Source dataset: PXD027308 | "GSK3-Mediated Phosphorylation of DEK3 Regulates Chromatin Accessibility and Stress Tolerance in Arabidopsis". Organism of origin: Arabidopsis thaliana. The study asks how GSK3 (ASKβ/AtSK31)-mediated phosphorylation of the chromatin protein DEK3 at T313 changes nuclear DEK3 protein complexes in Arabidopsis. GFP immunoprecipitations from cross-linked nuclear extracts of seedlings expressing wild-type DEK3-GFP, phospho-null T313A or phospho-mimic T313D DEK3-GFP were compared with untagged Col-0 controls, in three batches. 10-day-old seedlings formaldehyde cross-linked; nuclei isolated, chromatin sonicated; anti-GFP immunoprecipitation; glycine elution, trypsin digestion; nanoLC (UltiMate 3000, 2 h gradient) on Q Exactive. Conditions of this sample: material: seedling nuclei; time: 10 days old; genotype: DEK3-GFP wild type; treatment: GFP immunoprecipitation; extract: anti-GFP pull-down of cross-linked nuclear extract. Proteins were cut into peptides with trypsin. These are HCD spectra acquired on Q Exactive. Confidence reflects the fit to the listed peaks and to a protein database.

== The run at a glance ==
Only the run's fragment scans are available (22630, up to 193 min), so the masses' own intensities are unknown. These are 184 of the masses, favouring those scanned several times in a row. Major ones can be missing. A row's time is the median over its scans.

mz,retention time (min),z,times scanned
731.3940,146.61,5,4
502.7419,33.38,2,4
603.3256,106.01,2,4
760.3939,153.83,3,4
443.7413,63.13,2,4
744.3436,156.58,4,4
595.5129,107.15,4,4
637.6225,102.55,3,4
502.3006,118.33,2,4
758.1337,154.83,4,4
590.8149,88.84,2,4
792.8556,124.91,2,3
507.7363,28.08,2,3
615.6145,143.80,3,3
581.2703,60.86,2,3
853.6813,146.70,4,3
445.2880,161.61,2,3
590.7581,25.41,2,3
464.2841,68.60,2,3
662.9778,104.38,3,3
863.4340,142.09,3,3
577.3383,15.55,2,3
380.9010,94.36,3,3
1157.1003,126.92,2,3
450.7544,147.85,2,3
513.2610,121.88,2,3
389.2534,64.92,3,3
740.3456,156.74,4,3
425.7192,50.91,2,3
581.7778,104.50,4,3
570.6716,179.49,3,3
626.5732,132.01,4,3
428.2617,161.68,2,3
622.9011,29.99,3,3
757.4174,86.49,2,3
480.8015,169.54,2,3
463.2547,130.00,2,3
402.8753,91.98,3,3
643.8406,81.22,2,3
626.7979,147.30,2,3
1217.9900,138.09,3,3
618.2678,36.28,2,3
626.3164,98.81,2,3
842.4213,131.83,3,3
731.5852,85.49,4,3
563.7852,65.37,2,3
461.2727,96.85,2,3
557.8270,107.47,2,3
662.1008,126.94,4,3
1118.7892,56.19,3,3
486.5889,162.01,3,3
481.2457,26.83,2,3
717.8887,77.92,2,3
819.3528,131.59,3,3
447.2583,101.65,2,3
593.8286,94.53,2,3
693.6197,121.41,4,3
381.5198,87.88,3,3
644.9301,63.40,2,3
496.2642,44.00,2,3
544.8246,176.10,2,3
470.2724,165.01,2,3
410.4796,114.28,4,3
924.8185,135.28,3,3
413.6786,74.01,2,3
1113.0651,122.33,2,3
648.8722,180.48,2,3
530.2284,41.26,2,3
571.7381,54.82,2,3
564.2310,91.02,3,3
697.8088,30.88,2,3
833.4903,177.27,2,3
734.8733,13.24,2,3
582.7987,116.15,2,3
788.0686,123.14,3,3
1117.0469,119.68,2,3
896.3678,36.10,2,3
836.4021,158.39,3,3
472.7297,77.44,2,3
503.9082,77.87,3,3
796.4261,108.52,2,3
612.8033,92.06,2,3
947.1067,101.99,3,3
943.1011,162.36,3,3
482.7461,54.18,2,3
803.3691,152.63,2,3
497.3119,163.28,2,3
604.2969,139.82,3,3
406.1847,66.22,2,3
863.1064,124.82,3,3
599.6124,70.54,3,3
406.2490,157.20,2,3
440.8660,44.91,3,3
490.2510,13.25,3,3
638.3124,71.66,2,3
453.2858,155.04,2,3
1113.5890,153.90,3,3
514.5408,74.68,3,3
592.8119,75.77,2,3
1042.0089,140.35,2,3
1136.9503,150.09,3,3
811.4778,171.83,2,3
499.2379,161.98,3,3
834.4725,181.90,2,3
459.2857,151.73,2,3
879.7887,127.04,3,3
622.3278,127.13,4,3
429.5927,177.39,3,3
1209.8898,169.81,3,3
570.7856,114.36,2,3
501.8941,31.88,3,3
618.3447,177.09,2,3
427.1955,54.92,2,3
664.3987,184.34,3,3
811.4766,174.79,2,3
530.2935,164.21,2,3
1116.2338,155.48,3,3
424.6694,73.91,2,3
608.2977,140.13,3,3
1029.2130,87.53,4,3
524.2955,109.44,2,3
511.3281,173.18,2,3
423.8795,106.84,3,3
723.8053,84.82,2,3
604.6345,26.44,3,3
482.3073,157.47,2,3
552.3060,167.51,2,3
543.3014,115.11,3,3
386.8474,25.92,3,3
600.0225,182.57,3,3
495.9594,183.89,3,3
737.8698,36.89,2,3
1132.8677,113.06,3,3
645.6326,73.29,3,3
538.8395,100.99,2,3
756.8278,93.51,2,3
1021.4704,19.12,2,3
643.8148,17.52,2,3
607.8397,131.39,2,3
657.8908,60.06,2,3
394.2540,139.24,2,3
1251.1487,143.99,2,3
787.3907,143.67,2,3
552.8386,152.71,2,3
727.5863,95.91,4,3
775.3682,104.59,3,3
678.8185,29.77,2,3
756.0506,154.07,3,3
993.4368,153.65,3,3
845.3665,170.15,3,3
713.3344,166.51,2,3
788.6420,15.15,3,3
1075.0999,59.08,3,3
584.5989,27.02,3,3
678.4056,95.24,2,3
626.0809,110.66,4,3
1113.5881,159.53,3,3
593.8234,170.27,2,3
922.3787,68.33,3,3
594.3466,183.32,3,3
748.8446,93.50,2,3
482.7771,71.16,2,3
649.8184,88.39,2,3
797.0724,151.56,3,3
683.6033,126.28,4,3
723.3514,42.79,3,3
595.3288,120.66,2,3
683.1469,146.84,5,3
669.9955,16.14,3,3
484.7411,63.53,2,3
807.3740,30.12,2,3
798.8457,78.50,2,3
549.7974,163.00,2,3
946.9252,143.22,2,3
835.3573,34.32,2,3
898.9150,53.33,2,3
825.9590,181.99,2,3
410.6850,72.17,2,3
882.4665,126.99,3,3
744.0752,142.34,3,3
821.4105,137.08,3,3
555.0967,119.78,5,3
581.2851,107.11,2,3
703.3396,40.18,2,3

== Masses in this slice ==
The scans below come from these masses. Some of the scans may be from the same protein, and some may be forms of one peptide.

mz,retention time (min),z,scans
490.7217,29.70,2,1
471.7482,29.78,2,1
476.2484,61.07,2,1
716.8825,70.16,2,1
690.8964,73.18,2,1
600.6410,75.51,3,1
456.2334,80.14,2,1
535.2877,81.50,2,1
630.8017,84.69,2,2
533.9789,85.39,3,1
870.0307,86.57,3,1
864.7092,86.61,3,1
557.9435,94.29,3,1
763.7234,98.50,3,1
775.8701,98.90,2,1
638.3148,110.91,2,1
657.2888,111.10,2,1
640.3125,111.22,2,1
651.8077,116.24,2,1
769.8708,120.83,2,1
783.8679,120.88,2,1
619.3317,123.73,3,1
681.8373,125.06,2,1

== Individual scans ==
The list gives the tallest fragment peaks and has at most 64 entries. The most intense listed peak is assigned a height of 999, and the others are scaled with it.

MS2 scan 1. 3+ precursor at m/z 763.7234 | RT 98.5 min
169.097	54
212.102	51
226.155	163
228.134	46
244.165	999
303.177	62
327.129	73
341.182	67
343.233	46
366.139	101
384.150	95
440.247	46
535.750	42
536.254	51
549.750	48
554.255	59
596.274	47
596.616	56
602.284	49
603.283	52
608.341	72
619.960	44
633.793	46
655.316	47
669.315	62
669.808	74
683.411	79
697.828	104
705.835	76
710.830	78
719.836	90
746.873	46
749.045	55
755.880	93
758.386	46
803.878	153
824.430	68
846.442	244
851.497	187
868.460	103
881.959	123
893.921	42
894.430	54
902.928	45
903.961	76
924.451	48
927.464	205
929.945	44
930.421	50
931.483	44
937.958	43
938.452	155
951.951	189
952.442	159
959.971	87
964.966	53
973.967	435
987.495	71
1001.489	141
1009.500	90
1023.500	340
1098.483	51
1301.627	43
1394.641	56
Likeliest peptide: no peptide assigned

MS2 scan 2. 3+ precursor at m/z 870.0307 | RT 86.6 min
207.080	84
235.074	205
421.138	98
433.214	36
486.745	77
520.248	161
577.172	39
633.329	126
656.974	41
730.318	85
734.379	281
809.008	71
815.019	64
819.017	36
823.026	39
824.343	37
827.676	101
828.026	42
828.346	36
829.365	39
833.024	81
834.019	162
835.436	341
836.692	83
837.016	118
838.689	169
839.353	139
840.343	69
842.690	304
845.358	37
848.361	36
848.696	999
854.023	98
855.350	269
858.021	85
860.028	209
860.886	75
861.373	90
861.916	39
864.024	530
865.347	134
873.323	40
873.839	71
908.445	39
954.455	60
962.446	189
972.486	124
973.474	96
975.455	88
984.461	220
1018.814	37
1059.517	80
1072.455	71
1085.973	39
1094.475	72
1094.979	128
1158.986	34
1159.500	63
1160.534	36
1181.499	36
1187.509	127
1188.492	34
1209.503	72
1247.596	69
Likeliest peptide: no peptide assigned

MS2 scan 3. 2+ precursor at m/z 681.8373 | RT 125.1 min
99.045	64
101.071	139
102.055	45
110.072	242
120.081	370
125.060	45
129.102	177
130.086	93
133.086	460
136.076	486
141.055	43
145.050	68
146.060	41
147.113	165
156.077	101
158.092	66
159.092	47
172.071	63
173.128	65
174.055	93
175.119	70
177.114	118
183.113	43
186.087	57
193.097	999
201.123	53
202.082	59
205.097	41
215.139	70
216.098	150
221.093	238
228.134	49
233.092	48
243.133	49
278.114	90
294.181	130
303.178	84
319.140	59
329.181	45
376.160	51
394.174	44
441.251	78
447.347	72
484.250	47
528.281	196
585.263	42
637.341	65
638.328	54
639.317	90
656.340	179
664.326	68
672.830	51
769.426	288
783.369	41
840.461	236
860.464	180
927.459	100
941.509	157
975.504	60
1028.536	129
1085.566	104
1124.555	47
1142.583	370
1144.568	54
Likeliest peptide: GYGGSTAIQSFFK - 99%
Fragment annotation:
101.07  immonium Q
120.08  immonium F
129.10  y1-18
130.09  y1-17
136.08  immonium Y
147.11  y1
193.10  a2
202.08  internal GGS
216.10  internal QS
221.09  b2
278.11  b3
294.18  y2
329.18  internal IQS
441.25  y3
528.28  y4
638.33  y5-18
639.32  y5-17
656.34  y5
672.83  p-18^2+
769.43  y6
840.46  y7
941.51  y8
1028.54  y9
1085.57  y10
1142.58  y11

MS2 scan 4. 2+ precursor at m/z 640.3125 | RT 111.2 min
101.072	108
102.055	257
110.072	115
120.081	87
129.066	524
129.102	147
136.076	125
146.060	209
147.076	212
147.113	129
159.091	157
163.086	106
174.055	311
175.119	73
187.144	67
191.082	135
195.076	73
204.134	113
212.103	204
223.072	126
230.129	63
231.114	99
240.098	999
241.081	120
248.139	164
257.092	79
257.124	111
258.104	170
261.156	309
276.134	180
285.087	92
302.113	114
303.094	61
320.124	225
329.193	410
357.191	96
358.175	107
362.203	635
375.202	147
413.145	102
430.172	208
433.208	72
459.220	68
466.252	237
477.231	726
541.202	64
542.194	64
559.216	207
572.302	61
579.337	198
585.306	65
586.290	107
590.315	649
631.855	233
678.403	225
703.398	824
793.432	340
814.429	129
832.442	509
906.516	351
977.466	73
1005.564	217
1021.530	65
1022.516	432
Likeliest peptide: EQW[Trp->Kynurenin]ELIDTGGK - 90%
Fragment annotation:
101.07  immonium Q
102.06  a1
129.10  y1-18
147.11  y1
159.09  immonium W
204.13  y2
240.10  b2-18
241.08  b2-17
261.16  y3
302.11  internal W[Trp->Kynurenin]E-18
320.12  internal W[Trp->Kynurenin]E
362.20  y4
430.17  b3-18
433.21  internal W[Trp->Kynurenin]EL
459.22  y5-18
477.23  y5
559.22  b4-18
572.30  y6-18
590.32  y6
703.40  y7
814.43  y8-18
832.44  y8
1022.52  y9

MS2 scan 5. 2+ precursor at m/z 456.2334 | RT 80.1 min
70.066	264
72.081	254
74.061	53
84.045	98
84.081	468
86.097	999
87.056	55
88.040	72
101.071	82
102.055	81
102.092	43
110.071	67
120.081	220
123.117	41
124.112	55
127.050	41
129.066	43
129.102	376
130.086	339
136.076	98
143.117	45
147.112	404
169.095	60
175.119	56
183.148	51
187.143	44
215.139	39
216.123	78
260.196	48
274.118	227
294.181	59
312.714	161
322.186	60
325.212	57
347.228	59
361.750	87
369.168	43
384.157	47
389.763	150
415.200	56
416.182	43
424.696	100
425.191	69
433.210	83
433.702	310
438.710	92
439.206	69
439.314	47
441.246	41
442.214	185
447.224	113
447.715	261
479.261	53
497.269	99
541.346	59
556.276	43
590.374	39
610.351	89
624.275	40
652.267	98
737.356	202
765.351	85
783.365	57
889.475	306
Likeliest peptide: no confident match

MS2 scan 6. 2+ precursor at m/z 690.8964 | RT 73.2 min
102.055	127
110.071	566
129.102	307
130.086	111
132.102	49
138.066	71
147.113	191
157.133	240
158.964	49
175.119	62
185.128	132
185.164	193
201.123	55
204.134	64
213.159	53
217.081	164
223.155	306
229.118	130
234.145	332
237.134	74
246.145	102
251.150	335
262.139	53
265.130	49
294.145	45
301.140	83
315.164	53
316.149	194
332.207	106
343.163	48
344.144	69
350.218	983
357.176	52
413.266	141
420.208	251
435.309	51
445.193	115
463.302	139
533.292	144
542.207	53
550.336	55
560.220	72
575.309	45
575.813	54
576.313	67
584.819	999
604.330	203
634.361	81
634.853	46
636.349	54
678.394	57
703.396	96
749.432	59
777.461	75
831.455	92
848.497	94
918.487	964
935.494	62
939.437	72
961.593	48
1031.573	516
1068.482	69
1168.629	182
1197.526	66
Likeliest peptide: LVHISQVALGESK - 99%
Fragment annotation:
102.06  immonium E
110.07  immonium H
129.10  y1-18
130.09  y1-17
147.11  y1
157.13  internal AL-28
185.13  internal AL
185.16  a2
201.12  internal IS
213.16  b2
217.08  internal ES
223.16  internal HI-28
234.15  y2
237.13  internal VH
251.15  internal HI
315.16  internal SQV
332.21  b3-18
350.22  b3
420.21  y4
435.31  a4
463.30  b4
533.29  y5
550.34  b5
575.81  y11-18^2+
576.31  y11-18^2+ isotope
584.82  y11^2+
604.33  y6
678.39  b6
703.40  y7
777.46  b7
831.46  y8
848.50  b8
918.49  y9
1031.57  y10
1168.63  y11

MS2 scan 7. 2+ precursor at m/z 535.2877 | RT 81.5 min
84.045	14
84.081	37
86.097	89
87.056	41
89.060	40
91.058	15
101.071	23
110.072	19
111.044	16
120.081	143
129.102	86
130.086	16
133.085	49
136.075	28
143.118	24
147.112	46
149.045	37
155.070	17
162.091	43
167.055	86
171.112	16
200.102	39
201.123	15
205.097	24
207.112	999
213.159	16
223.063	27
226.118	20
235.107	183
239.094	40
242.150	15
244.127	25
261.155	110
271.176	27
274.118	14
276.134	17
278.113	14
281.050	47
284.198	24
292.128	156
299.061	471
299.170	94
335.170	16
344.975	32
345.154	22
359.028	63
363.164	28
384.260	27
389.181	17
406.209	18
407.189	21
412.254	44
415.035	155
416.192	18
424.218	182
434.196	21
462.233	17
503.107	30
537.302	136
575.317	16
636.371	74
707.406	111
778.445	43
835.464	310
Likeliest peptide: SFGAAVIYNK - 99%
Fragment annotation:
84.08  immonium K-17
86.10  immonium L/I
87.06  immonium N
120.08  immonium F
129.10  y1-18
130.09  y1-17
136.08  immonium Y
143.12  internal AV-28
147.11  y1
171.11  internal AV
200.10  internal GAA
205.10  internal FG
207.11  a2
213.16  internal VI
235.11  b2
242.15  internal AAV
244.13  y2-17
261.16  y2
274.12  b3-18
276.13  internal FGA
278.11  internal YN
284.20  internal AVI
292.13  b3
299.17  internal GAAV
335.17  a4
345.15  b4-18
363.16  b4
406.21  y3-18
407.19  y3-17
416.19  b5-18
424.22  y3
537.30  y4
636.37  y5
707.41  y6
778.45  y7
835.46  y8

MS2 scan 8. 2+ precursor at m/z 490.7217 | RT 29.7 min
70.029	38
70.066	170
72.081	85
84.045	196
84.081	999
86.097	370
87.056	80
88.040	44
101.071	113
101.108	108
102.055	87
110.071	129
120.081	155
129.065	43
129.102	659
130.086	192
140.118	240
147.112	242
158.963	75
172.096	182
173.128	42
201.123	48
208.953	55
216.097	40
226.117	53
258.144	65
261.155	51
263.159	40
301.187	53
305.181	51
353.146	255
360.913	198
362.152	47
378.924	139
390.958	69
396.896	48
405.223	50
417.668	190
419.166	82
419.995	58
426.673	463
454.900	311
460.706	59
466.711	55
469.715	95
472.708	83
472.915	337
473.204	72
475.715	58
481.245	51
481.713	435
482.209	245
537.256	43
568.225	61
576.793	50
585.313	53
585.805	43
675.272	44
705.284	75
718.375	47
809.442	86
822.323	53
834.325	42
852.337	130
Likeliest peptide: SLSLEHEK plus a calcium ion in place of two protons (+37.947 Da), site not determined - 90%
Fragment annotation:
84.05  immonium E-18
84.08  immonium K-17
86.10  immonium L/I
101.11  immonium K
102.06  immonium E
110.07  immonium H
129.10  y1-18
130.09  y1-17
147.11  y1
173.13  a2
201.12  b2
258.14  y2-18
353.15  b6^2+
417.67  b7^2+
481.71  p-18^2+
482.21  p-17^2+
568.23  b5
675.27  y5-18
705.28  b6
834.33  b7

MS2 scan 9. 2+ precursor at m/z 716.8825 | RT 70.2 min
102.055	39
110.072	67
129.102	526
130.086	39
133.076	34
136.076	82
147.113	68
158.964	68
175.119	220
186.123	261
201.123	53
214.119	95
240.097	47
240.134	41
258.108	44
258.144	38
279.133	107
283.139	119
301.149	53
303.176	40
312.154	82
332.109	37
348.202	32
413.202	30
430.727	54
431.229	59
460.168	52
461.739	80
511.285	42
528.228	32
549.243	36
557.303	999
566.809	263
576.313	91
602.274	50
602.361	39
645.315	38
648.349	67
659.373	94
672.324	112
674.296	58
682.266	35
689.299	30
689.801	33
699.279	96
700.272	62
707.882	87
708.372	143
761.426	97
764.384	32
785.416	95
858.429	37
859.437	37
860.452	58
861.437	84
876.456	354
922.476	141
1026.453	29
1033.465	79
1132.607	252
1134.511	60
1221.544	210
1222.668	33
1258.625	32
Likeliest peptide: N[Deamidated]GKPLHLDPGLDR - 99%
Fragment annotation:
110.07  immonium H
175.12  y1
186.12  internal GK
283.14  b3-18
301.15  b3
348.20  internal PLH
461.74  y8^2+
511.29  b5
557.30  y5
566.81  y10^2+
576.31  internal PLHLD
648.35  b6
659.37  y12^2+
672.32  y6
707.88  p-18^2+
708.37  p-17^2+
761.43  b7
785.42  y7
859.44  b8-17
876.46  b8
922.48  y8
1132.61  y10
1258.63  b12

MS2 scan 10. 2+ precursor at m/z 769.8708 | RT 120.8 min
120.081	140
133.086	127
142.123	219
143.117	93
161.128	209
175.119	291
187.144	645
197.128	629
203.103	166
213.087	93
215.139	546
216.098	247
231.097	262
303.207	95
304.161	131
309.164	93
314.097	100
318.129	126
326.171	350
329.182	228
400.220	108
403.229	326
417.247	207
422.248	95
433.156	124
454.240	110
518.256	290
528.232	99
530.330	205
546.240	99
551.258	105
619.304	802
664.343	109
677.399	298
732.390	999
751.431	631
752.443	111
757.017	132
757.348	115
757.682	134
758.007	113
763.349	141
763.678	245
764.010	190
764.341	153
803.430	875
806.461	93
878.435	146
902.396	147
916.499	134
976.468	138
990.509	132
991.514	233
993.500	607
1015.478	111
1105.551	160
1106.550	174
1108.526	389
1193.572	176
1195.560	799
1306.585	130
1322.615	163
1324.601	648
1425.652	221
Likeliest peptide: ITESDW[Trp->Kynurenin]ALTDVER - 90%
Fragment annotation:
175.12  y1
187.14  a2
197.13  b2-18
203.10  internal TE-28
213.09  internal TE-18
215.14  b2
231.10  internal TE
304.16  y2
318.13  internal TES
326.17  b3-18
403.23  y3
433.16  internal TESD
518.26  y4
528.23  b5-18
546.24  b5
619.30  y5
732.39  y6
803.43  y7
976.47  y8-17
993.50  y8
1108.53  y9
1195.56  y10
1306.59  y11-18
1324.60  y11
1425.65  y12

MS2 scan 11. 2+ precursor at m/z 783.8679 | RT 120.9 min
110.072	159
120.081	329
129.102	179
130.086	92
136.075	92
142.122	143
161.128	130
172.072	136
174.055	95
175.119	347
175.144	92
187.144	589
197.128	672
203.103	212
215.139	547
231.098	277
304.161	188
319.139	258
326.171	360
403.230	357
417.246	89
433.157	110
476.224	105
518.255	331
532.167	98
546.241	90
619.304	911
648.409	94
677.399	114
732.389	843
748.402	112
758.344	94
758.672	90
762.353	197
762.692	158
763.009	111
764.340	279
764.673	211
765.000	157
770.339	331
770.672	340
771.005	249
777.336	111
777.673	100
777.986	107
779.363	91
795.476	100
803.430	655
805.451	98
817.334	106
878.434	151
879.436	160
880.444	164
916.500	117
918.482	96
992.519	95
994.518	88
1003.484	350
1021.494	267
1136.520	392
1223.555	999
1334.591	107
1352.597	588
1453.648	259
Compared with scan 10, this peptide measures about 27.99 Da heavier. Shared peaks include that scan's b5, y1, y2, y3, y4, y5, y6 and y7. Shifted by that mass: scan 10's y8 to 1021.49, y9 to 1136.52, y10 to 1223.56, y11 to 1352.60, y12 to 1453.65.
Likeliest peptide: ITESDW[Dioxidation]ALTDVER - 90%
Fragment annotation:
175.12  y1
187.14  a2
197.13  b2-18
203.10  internal TE-28
215.14  b2
231.10  internal TE
304.16  y2
326.17  b3-18
403.23  y3
433.16  internal TESD
518.26  y4
546.24  b5
619.30  y5
732.39  y6
803.43  y7
817.33  b7-18
1003.48  y8-18
1021.49  y8
1136.52  y9
1223.56  y10
1334.59  y11-18
1352.60  y11
1453.65  y12

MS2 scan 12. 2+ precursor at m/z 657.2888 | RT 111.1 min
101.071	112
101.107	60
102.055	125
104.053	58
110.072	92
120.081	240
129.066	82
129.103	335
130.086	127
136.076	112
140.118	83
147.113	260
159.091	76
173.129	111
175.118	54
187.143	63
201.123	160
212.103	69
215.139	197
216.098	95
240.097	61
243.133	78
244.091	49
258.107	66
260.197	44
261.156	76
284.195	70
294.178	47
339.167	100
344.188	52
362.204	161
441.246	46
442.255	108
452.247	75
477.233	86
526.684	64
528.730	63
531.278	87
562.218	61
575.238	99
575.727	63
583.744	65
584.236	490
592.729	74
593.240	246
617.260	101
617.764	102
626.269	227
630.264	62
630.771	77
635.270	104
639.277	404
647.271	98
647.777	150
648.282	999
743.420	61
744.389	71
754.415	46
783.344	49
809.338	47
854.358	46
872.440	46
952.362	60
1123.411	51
Relative to scan 4, the neutral mass is about 33.95 Da heavier. Shared peaks include that scan's y1, y3, y4 and y5.
Likeliest peptide: EQWELIDTGGK and a calcium ion in place of two protons (+37.947 Da), position not fixed by the fragments - 90%
Fragment annotation:
101.07  immonium Q
101.11  immonium K
102.06  a1
129.10  y1-18
130.09  y1-17
147.11  y1
159.09  immonium W
216.10  internal TGG
240.10  b2-18
258.11  b2
261.16  y3
344.19  y4-18
362.20  y4
477.23  y5
528.73  y9^2+
648.28  p-18^2+
952.36  b7

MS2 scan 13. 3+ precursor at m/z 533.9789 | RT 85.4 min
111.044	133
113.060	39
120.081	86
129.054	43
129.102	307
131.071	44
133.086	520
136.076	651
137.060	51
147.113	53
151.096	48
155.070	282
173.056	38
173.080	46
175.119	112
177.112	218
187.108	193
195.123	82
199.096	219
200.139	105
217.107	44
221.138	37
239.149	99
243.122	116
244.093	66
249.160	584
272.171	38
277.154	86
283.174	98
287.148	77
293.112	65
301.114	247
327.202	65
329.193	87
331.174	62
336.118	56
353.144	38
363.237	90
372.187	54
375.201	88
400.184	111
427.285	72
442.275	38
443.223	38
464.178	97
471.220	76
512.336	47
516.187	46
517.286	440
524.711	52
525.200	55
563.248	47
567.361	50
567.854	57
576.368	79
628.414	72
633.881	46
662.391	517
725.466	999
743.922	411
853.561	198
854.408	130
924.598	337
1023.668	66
Likeliest peptide: IYGDQVAKPGAIIVR - 99%
Fragment annotation:
136.08  immonium Y
173.06  internal GD
175.12  y1
200.14  internal AK
244.09  internal DQ
249.16  a2
277.15  b2
283.17  internal KPG
301.11  internal GDQ
336.12  internal YGD
363.24  y7^2+
400.18  internal GDQV
427.29  y8^2+
464.18  internal YGDQ
512.34  y10^2+
567.85  y11-17^2+
576.37  y11^2+
628.41  y6
633.88  y12^2+
662.39  y13^2+
725.47  y7
743.92  y14^2+
853.56  y8
924.60  y9
1023.67  y10

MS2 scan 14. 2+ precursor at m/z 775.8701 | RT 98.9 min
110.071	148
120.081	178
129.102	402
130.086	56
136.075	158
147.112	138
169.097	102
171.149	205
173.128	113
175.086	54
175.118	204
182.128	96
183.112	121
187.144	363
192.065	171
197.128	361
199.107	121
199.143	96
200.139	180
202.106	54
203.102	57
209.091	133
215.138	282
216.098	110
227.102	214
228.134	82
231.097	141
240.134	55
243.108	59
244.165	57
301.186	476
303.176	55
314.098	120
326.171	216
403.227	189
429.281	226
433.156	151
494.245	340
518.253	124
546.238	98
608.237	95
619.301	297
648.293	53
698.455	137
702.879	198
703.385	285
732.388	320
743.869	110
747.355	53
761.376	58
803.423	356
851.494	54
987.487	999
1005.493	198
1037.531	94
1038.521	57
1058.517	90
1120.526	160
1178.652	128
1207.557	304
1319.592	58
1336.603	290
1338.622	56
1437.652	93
Against scan 10, the neutral mass is about 12.00 Da heavier. Recurring here: scan 10's b2, b5, y1, y3, y4, y5, y6 and y7. Shifted by that mass: that scan's y8 to 1005.49, y9 to 1120.53, y10 to 1207.56, y11 to 1336.60, y12 to 1437.65.
Likeliest peptide: ITESDW[Oxidation]ALTDVER - 90%
Fragment annotation:
175.12  y1
187.14  a2
197.13  b2-18
203.10  internal TE-28
215.14  b2
231.10  internal TE
326.17  b3-18
403.23  y3
433.16  internal TESD
494.25  y8-18^2+
518.25  y4
546.24  b5
619.30  y5
732.39  y6
803.42  y7
987.49  y8-18
1005.49  y8
1120.53  y9
1207.56  y10
1319.59  y11-17
1336.60  y11
1437.65  y12

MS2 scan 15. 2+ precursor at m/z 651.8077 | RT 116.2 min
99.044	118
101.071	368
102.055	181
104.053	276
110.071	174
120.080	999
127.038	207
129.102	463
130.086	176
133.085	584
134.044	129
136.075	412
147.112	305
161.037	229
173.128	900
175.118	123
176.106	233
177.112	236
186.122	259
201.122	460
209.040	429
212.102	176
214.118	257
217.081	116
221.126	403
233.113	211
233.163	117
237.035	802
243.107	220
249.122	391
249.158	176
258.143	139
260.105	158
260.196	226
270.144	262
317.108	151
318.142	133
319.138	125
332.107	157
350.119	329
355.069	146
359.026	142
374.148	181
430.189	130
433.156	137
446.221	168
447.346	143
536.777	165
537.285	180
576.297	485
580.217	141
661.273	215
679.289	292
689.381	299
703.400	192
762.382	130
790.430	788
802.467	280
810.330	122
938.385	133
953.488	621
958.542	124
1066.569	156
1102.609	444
Likeliest peptide: SC[+45.9877]LYTISNDIK - 90%
Fragment annotation:
129.10  y1-18
130.09  y1-17
136.08  immonium Y
147.11  y1
209.04  a2
237.04  b2
260.20  y2
317.11  internal SND
332.11  b3-18
350.12  b3
430.19  internal ISND
576.30  y5
689.38  y6
790.43  y7
953.49  y8
1066.57  y9

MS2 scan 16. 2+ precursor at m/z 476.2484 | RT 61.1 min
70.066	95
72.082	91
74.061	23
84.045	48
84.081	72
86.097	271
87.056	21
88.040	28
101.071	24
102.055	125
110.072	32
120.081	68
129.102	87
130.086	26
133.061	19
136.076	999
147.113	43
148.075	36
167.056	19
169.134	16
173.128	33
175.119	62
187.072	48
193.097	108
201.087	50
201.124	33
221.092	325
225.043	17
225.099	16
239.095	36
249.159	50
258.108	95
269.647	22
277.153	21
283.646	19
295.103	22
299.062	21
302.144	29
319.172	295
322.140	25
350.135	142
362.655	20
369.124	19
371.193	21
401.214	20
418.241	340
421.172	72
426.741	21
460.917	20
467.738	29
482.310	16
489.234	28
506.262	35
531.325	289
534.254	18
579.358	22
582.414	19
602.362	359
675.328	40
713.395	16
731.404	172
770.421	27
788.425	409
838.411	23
Likeliest peptide: YGEALVGSR - 99%
Fragment annotation:
72.08  immonium V
84.05  immonium E-18
86.10  immonium L/I
102.06  immonium E
136.08  immonium Y
175.12  y1
187.07  internal GE
193.10  a2
201.09  internal EA
221.09  b2
258.11  internal GEA
302.14  y3-17
319.17  y3
322.14  a3
350.14  b3
371.19  internal GEAL
401.21  y4-17
418.24  y4
421.17  b4
467.74  p-17^2+
506.26  a5
531.33  y5
534.25  b5
602.36  y6
713.40  y7-18
731.40  y7
770.42  y8-18
788.43  y8

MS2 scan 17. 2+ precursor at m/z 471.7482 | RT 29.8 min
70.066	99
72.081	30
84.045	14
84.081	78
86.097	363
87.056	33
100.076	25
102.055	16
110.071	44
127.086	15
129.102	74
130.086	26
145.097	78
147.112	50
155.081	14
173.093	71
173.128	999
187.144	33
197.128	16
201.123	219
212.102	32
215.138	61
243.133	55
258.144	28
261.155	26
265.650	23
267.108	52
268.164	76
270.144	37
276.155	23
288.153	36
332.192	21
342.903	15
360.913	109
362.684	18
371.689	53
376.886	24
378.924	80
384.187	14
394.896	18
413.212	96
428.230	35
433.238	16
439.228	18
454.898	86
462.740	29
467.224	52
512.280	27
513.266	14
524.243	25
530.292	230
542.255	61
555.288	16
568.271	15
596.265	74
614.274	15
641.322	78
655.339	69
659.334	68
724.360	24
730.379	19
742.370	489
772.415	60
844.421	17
Likeliest peptide: SLSLEHEK - 99%
Fragment annotation:
84.05  immonium E-18
84.08  immonium K-17
86.10  immonium L/I
102.06  immonium E
110.07  immonium H
129.10  y1-18
130.09  y1-17
147.11  y1
173.13  a2
201.12  b2
215.14  internal LE-28
243.13  internal LE
258.14  y2-18
267.11  internal EH
270.14  b3-18
276.16  y2
288.15  b3
362.68  y6-18^2+
371.69  y6^2+
413.21  y3
428.23  y7^2+
462.74  p-18^2+
467.22  internal SLEH
524.24  y4-18
542.26  y4
655.34  y5
724.36  y6-18
742.37  y6

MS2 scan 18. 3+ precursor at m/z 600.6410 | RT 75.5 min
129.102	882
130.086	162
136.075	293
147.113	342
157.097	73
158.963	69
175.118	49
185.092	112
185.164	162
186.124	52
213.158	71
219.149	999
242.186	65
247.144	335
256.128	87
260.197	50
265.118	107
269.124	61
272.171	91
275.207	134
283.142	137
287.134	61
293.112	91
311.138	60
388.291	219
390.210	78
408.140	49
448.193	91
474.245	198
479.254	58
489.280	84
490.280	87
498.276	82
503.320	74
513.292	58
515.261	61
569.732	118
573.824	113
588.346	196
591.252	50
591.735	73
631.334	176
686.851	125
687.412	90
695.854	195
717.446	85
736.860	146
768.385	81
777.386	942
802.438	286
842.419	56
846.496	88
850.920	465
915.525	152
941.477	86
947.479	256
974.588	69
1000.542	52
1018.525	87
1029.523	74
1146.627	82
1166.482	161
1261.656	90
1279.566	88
Likeliest peptide: VFYEDGDKETLDLKK - 99%
Fragment annotation:
129.10  y1-18
130.09  y1-17
136.08  immonium Y
147.11  y1
219.15  a2
242.19  internal LK
247.14  b2
265.12  internal YE-28
275.21  y2
283.14  internal FY-28
293.11  internal YE
311.14  internal FY
388.29  y3
408.14  internal YED
503.32  y4
573.82  y10^2+
631.33  y11^2+
686.85  y12-18^2+
695.85  y12^2+
717.45  y6
768.39  y13-18^2+
777.39  y13^2+
846.50  y7
850.92  y14^2+
974.59  y8
1146.63  y10
1261.66  y11
1279.57  b11-18

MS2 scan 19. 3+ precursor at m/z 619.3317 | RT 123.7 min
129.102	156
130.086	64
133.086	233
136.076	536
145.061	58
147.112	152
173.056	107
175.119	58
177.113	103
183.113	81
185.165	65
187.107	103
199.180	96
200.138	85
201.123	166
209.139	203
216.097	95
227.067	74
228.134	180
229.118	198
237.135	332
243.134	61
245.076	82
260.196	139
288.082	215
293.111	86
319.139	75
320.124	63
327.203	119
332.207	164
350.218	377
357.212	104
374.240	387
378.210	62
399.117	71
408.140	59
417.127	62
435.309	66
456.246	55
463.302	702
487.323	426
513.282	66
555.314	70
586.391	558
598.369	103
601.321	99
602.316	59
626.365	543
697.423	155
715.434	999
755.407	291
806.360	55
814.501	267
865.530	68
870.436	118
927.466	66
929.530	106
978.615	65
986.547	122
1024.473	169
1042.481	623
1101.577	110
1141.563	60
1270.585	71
Likeliest peptide: HVILYEDGDVEVLNLK - 99%
Fragment annotation:
129.10  y1-18
130.09  y1-17
136.08  immonium Y
145.06  internal DG-28
147.11  y1
173.06  internal DG
200.14  internal LN-28
201.12  internal VE-28
209.14  a2
227.07  internal ED-18
228.13  internal LN
229.12  internal VE
237.14  b2
245.08  internal ED
260.20  y2
288.08  internal DGD
293.11  internal YE
327.20  internal VLN
332.21  b3-18
350.22  b3
357.21  y3-17
374.24  y3
378.21  b6^2+
408.14  internal YED
417.13  internal EDGD
435.31  a4
456.25  internal EVLN
463.30  b4
487.32  y4
586.39  y5
598.37  a5
626.37  b5
697.42  y6-18
715.43  y6
755.41  b6
814.50  y7
870.44  b7
929.53  y8
986.55  y9
1024.47  b9-18
1042.48  b9
1101.58  y10
1270.59  b11

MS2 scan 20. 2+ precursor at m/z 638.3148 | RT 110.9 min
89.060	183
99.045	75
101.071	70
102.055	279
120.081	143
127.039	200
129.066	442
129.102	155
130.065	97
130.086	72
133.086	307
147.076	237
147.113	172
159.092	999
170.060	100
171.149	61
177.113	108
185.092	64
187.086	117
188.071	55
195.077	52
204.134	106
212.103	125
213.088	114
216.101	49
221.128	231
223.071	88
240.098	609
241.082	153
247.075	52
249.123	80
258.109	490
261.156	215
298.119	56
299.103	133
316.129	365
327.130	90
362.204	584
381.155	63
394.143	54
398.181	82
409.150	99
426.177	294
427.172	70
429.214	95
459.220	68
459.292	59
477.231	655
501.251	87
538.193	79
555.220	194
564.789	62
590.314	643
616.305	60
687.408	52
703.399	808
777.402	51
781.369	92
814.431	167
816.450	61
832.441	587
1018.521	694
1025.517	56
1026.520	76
Against scan 4, the neutral mass is about 4.00 Da lighter. Shared peaks include that scan's y1, y2, y3, y4, y5, y6, y7 and y8. Shifted by that mass: that scan's y9 to 1018.52.
Likeliest peptide: EQWELIDTGGK - 99%
Fragment annotation:
101.07  immonium Q
102.06  a1
129.10  y1-18
130.09  y1-17
147.11  y1
159.09  immonium W
204.13  y2
240.10  b2-18
241.08  b2-17
258.11  b2
261.16  y3
298.12  internal WE-18
316.13  internal WE
362.20  y4
426.18  b3-18
429.21  internal WEL
459.22  y5-18
477.23  y5
501.25  y9-17^2+
555.22  b4-18
564.79  y10-18^2+
590.31  y6
703.40  y7
814.43  y8-18
832.44  y8
1018.52  y9

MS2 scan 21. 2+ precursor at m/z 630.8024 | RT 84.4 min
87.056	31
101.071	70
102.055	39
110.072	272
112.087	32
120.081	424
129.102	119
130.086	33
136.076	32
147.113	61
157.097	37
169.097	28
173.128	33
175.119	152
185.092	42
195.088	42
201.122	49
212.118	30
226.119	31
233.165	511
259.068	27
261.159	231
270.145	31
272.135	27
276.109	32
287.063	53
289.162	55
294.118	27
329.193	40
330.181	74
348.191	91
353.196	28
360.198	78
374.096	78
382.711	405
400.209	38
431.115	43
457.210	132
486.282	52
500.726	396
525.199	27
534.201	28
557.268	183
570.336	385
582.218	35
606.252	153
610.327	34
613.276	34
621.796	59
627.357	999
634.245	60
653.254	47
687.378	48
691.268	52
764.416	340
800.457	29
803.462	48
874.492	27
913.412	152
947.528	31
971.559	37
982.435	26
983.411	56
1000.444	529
Likeliest peptide: FLSC[+45.9877]HGPLANR - 90%
Fragment annotation:
87.06  immonium N
110.07  immonium H
112.09  immonium R-17
120.08  immonium F
173.13  internal LS-28
175.12  y1
195.09  internal HG
201.12  internal LS
233.17  a2
259.07  internal C[+45.9877]H-28
261.16  b2
272.14  y2-17
287.06  internal C[+45.9877]H
289.16  y2
330.18  b3-18
348.19  b3
360.20  y3
374.10  internal SC[+45.9877]H
382.71  y7^2+
431.12  internal SC[+45.9877]HG
457.21  y8^2+
500.73  y9^2+
557.27  y10^2+
570.34  y5
606.25  a5
610.33  y6-17
621.80  p-18^2+
627.36  y6
634.25  b5
691.27  b6
764.42  y7
913.41  y8
982.44  y9-18
983.41  y9-17
1000.44  y9

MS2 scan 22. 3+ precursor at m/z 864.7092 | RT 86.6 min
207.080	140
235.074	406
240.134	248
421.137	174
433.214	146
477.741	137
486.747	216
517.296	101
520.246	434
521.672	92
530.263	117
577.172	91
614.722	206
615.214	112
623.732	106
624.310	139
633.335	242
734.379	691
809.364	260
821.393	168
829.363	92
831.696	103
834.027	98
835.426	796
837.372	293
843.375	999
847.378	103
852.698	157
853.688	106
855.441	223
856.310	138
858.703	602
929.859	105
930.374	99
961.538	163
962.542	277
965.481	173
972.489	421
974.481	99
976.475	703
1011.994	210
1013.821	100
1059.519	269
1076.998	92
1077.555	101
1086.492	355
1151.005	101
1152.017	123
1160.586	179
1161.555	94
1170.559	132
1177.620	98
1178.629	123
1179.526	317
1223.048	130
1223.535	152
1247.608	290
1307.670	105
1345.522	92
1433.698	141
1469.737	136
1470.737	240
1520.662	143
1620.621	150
Likeliest peptide: unknown

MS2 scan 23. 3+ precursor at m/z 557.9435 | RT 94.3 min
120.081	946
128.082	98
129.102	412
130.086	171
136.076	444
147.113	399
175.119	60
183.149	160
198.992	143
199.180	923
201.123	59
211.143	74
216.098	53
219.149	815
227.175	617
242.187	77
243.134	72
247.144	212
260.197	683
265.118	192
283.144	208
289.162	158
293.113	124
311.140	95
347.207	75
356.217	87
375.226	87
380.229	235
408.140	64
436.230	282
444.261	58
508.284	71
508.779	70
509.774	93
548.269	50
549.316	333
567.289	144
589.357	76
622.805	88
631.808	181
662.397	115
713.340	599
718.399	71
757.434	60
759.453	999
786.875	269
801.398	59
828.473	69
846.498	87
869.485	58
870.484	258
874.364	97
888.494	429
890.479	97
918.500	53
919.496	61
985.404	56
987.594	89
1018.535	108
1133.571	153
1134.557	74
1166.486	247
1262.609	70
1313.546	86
Against scan 18, this peptide measures about 128.09 Da lighter. The peaks in common include that scan's b2 and y1. Moved by the same mass: that scan's y3 to 260.20 (y2 here), y4 to 375.23 (y3 here), y6 to 589.36 (y5 here), y7 to 718.40 (y6 here), y8 to 846.50 (y7 here).
Likeliest peptide: VFYEDGDKETLDLK - 99%
Fragment annotation:
120.08  immonium F
129.10  y1-18
130.09  y1-17
136.08  immonium Y
147.11  y1
219.15  a2
242.19  y2-18
247.14  b2
260.20  y2
265.12  internal YE-28
283.14  internal FY-28
293.11  internal YE
311.14  internal FY
375.23  y3
408.14  internal YED
509.77  y9^2+
567.29  y10^2+
589.36  y5
622.81  y11-18^2+
631.81  y11^2+
713.34  y12^2+
718.40  y6
786.88  y13^2+
828.47  y7-18
846.50  y7
1018.54  y9
1133.57  y10
1262.61  y11

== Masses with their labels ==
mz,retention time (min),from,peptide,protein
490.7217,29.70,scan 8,SLSLEHEK with a calcium ion in place of two protons (+37.947 Da); the site is not settled,PDS5A
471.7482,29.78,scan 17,SLSLEHEK,PDS5A
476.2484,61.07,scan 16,YGEALVGSR,Tudor/PWWP/MBT superfamily protein (Q9LEU5)
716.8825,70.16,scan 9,N[Deamidated]GKPLHLDPGLDR,HDT3
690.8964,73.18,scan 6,LVHISQVALGESK,HDT3
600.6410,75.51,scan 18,VFYEDGDKETLDLKK,Tudor/PWWP/MBT superfamily protein (Q9LEU5)
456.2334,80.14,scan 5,no label,-
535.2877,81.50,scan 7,SFGAAVIYNK,PIP2-1 (or a close relative)
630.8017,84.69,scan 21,FLSC[+45.9877]HGPLANR,RPL10A (or a close relative)
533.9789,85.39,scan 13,IYGDQVAKPGAIIVR,RPL27
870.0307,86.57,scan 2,no label,-
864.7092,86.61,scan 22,no label,-
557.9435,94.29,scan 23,VFYEDGDKETLDLK,Tudor/PWWP/MBT superfamily protein (Q9LEU5)
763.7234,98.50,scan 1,no label,-
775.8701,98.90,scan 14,ITESDW[Oxidation]ALTDVER,PDS5A
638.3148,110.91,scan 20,EQWELIDTGGK,PDS5A
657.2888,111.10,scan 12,"EQWELIDTGGK plus a calcium ion in place of two protons (+37.947 Da), site not determined",PDS5A
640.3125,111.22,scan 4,EQW[Trp->Kynurenin]ELIDTGGK,PDS5A
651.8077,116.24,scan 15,SC[+45.9877]LYTISNDIK,rpl20
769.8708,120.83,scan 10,ITESDW[Trp->Kynurenin]ALTDVER,PDS5A
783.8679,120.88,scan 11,ITESDW[Dioxidation]ALTDVER,PDS5A
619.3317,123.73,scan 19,HVILYEDGDVEVLNLK,PDS5A
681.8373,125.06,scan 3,GYGGSTAIQSFFK,REM19

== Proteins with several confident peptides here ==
- Scans 4, 8, 10, 11, 12, 14, 17, 19 and 20: 4 peptides of Sister chromatid cohesion protein PDS5 homolog A (PDS5A, B6EUB3). These scans cover residues 1313-1325, 1397-1412, 1414-1424 and 1484-1491 of its 1605 residues.
- Scans 6 and 9: 2 peptides of Histone deacetylase HDT3 (HDT3, Q9LZR5). These scans cover residues 10-35 of its 294 residues.
- Scans 16, 18 and 23: 3 peptides of Tudor/PWWP/MBT superfamily protein (At5g10950, Q9LEU5). These scans cover residues 33-41 and 69-83 of its 395 residues.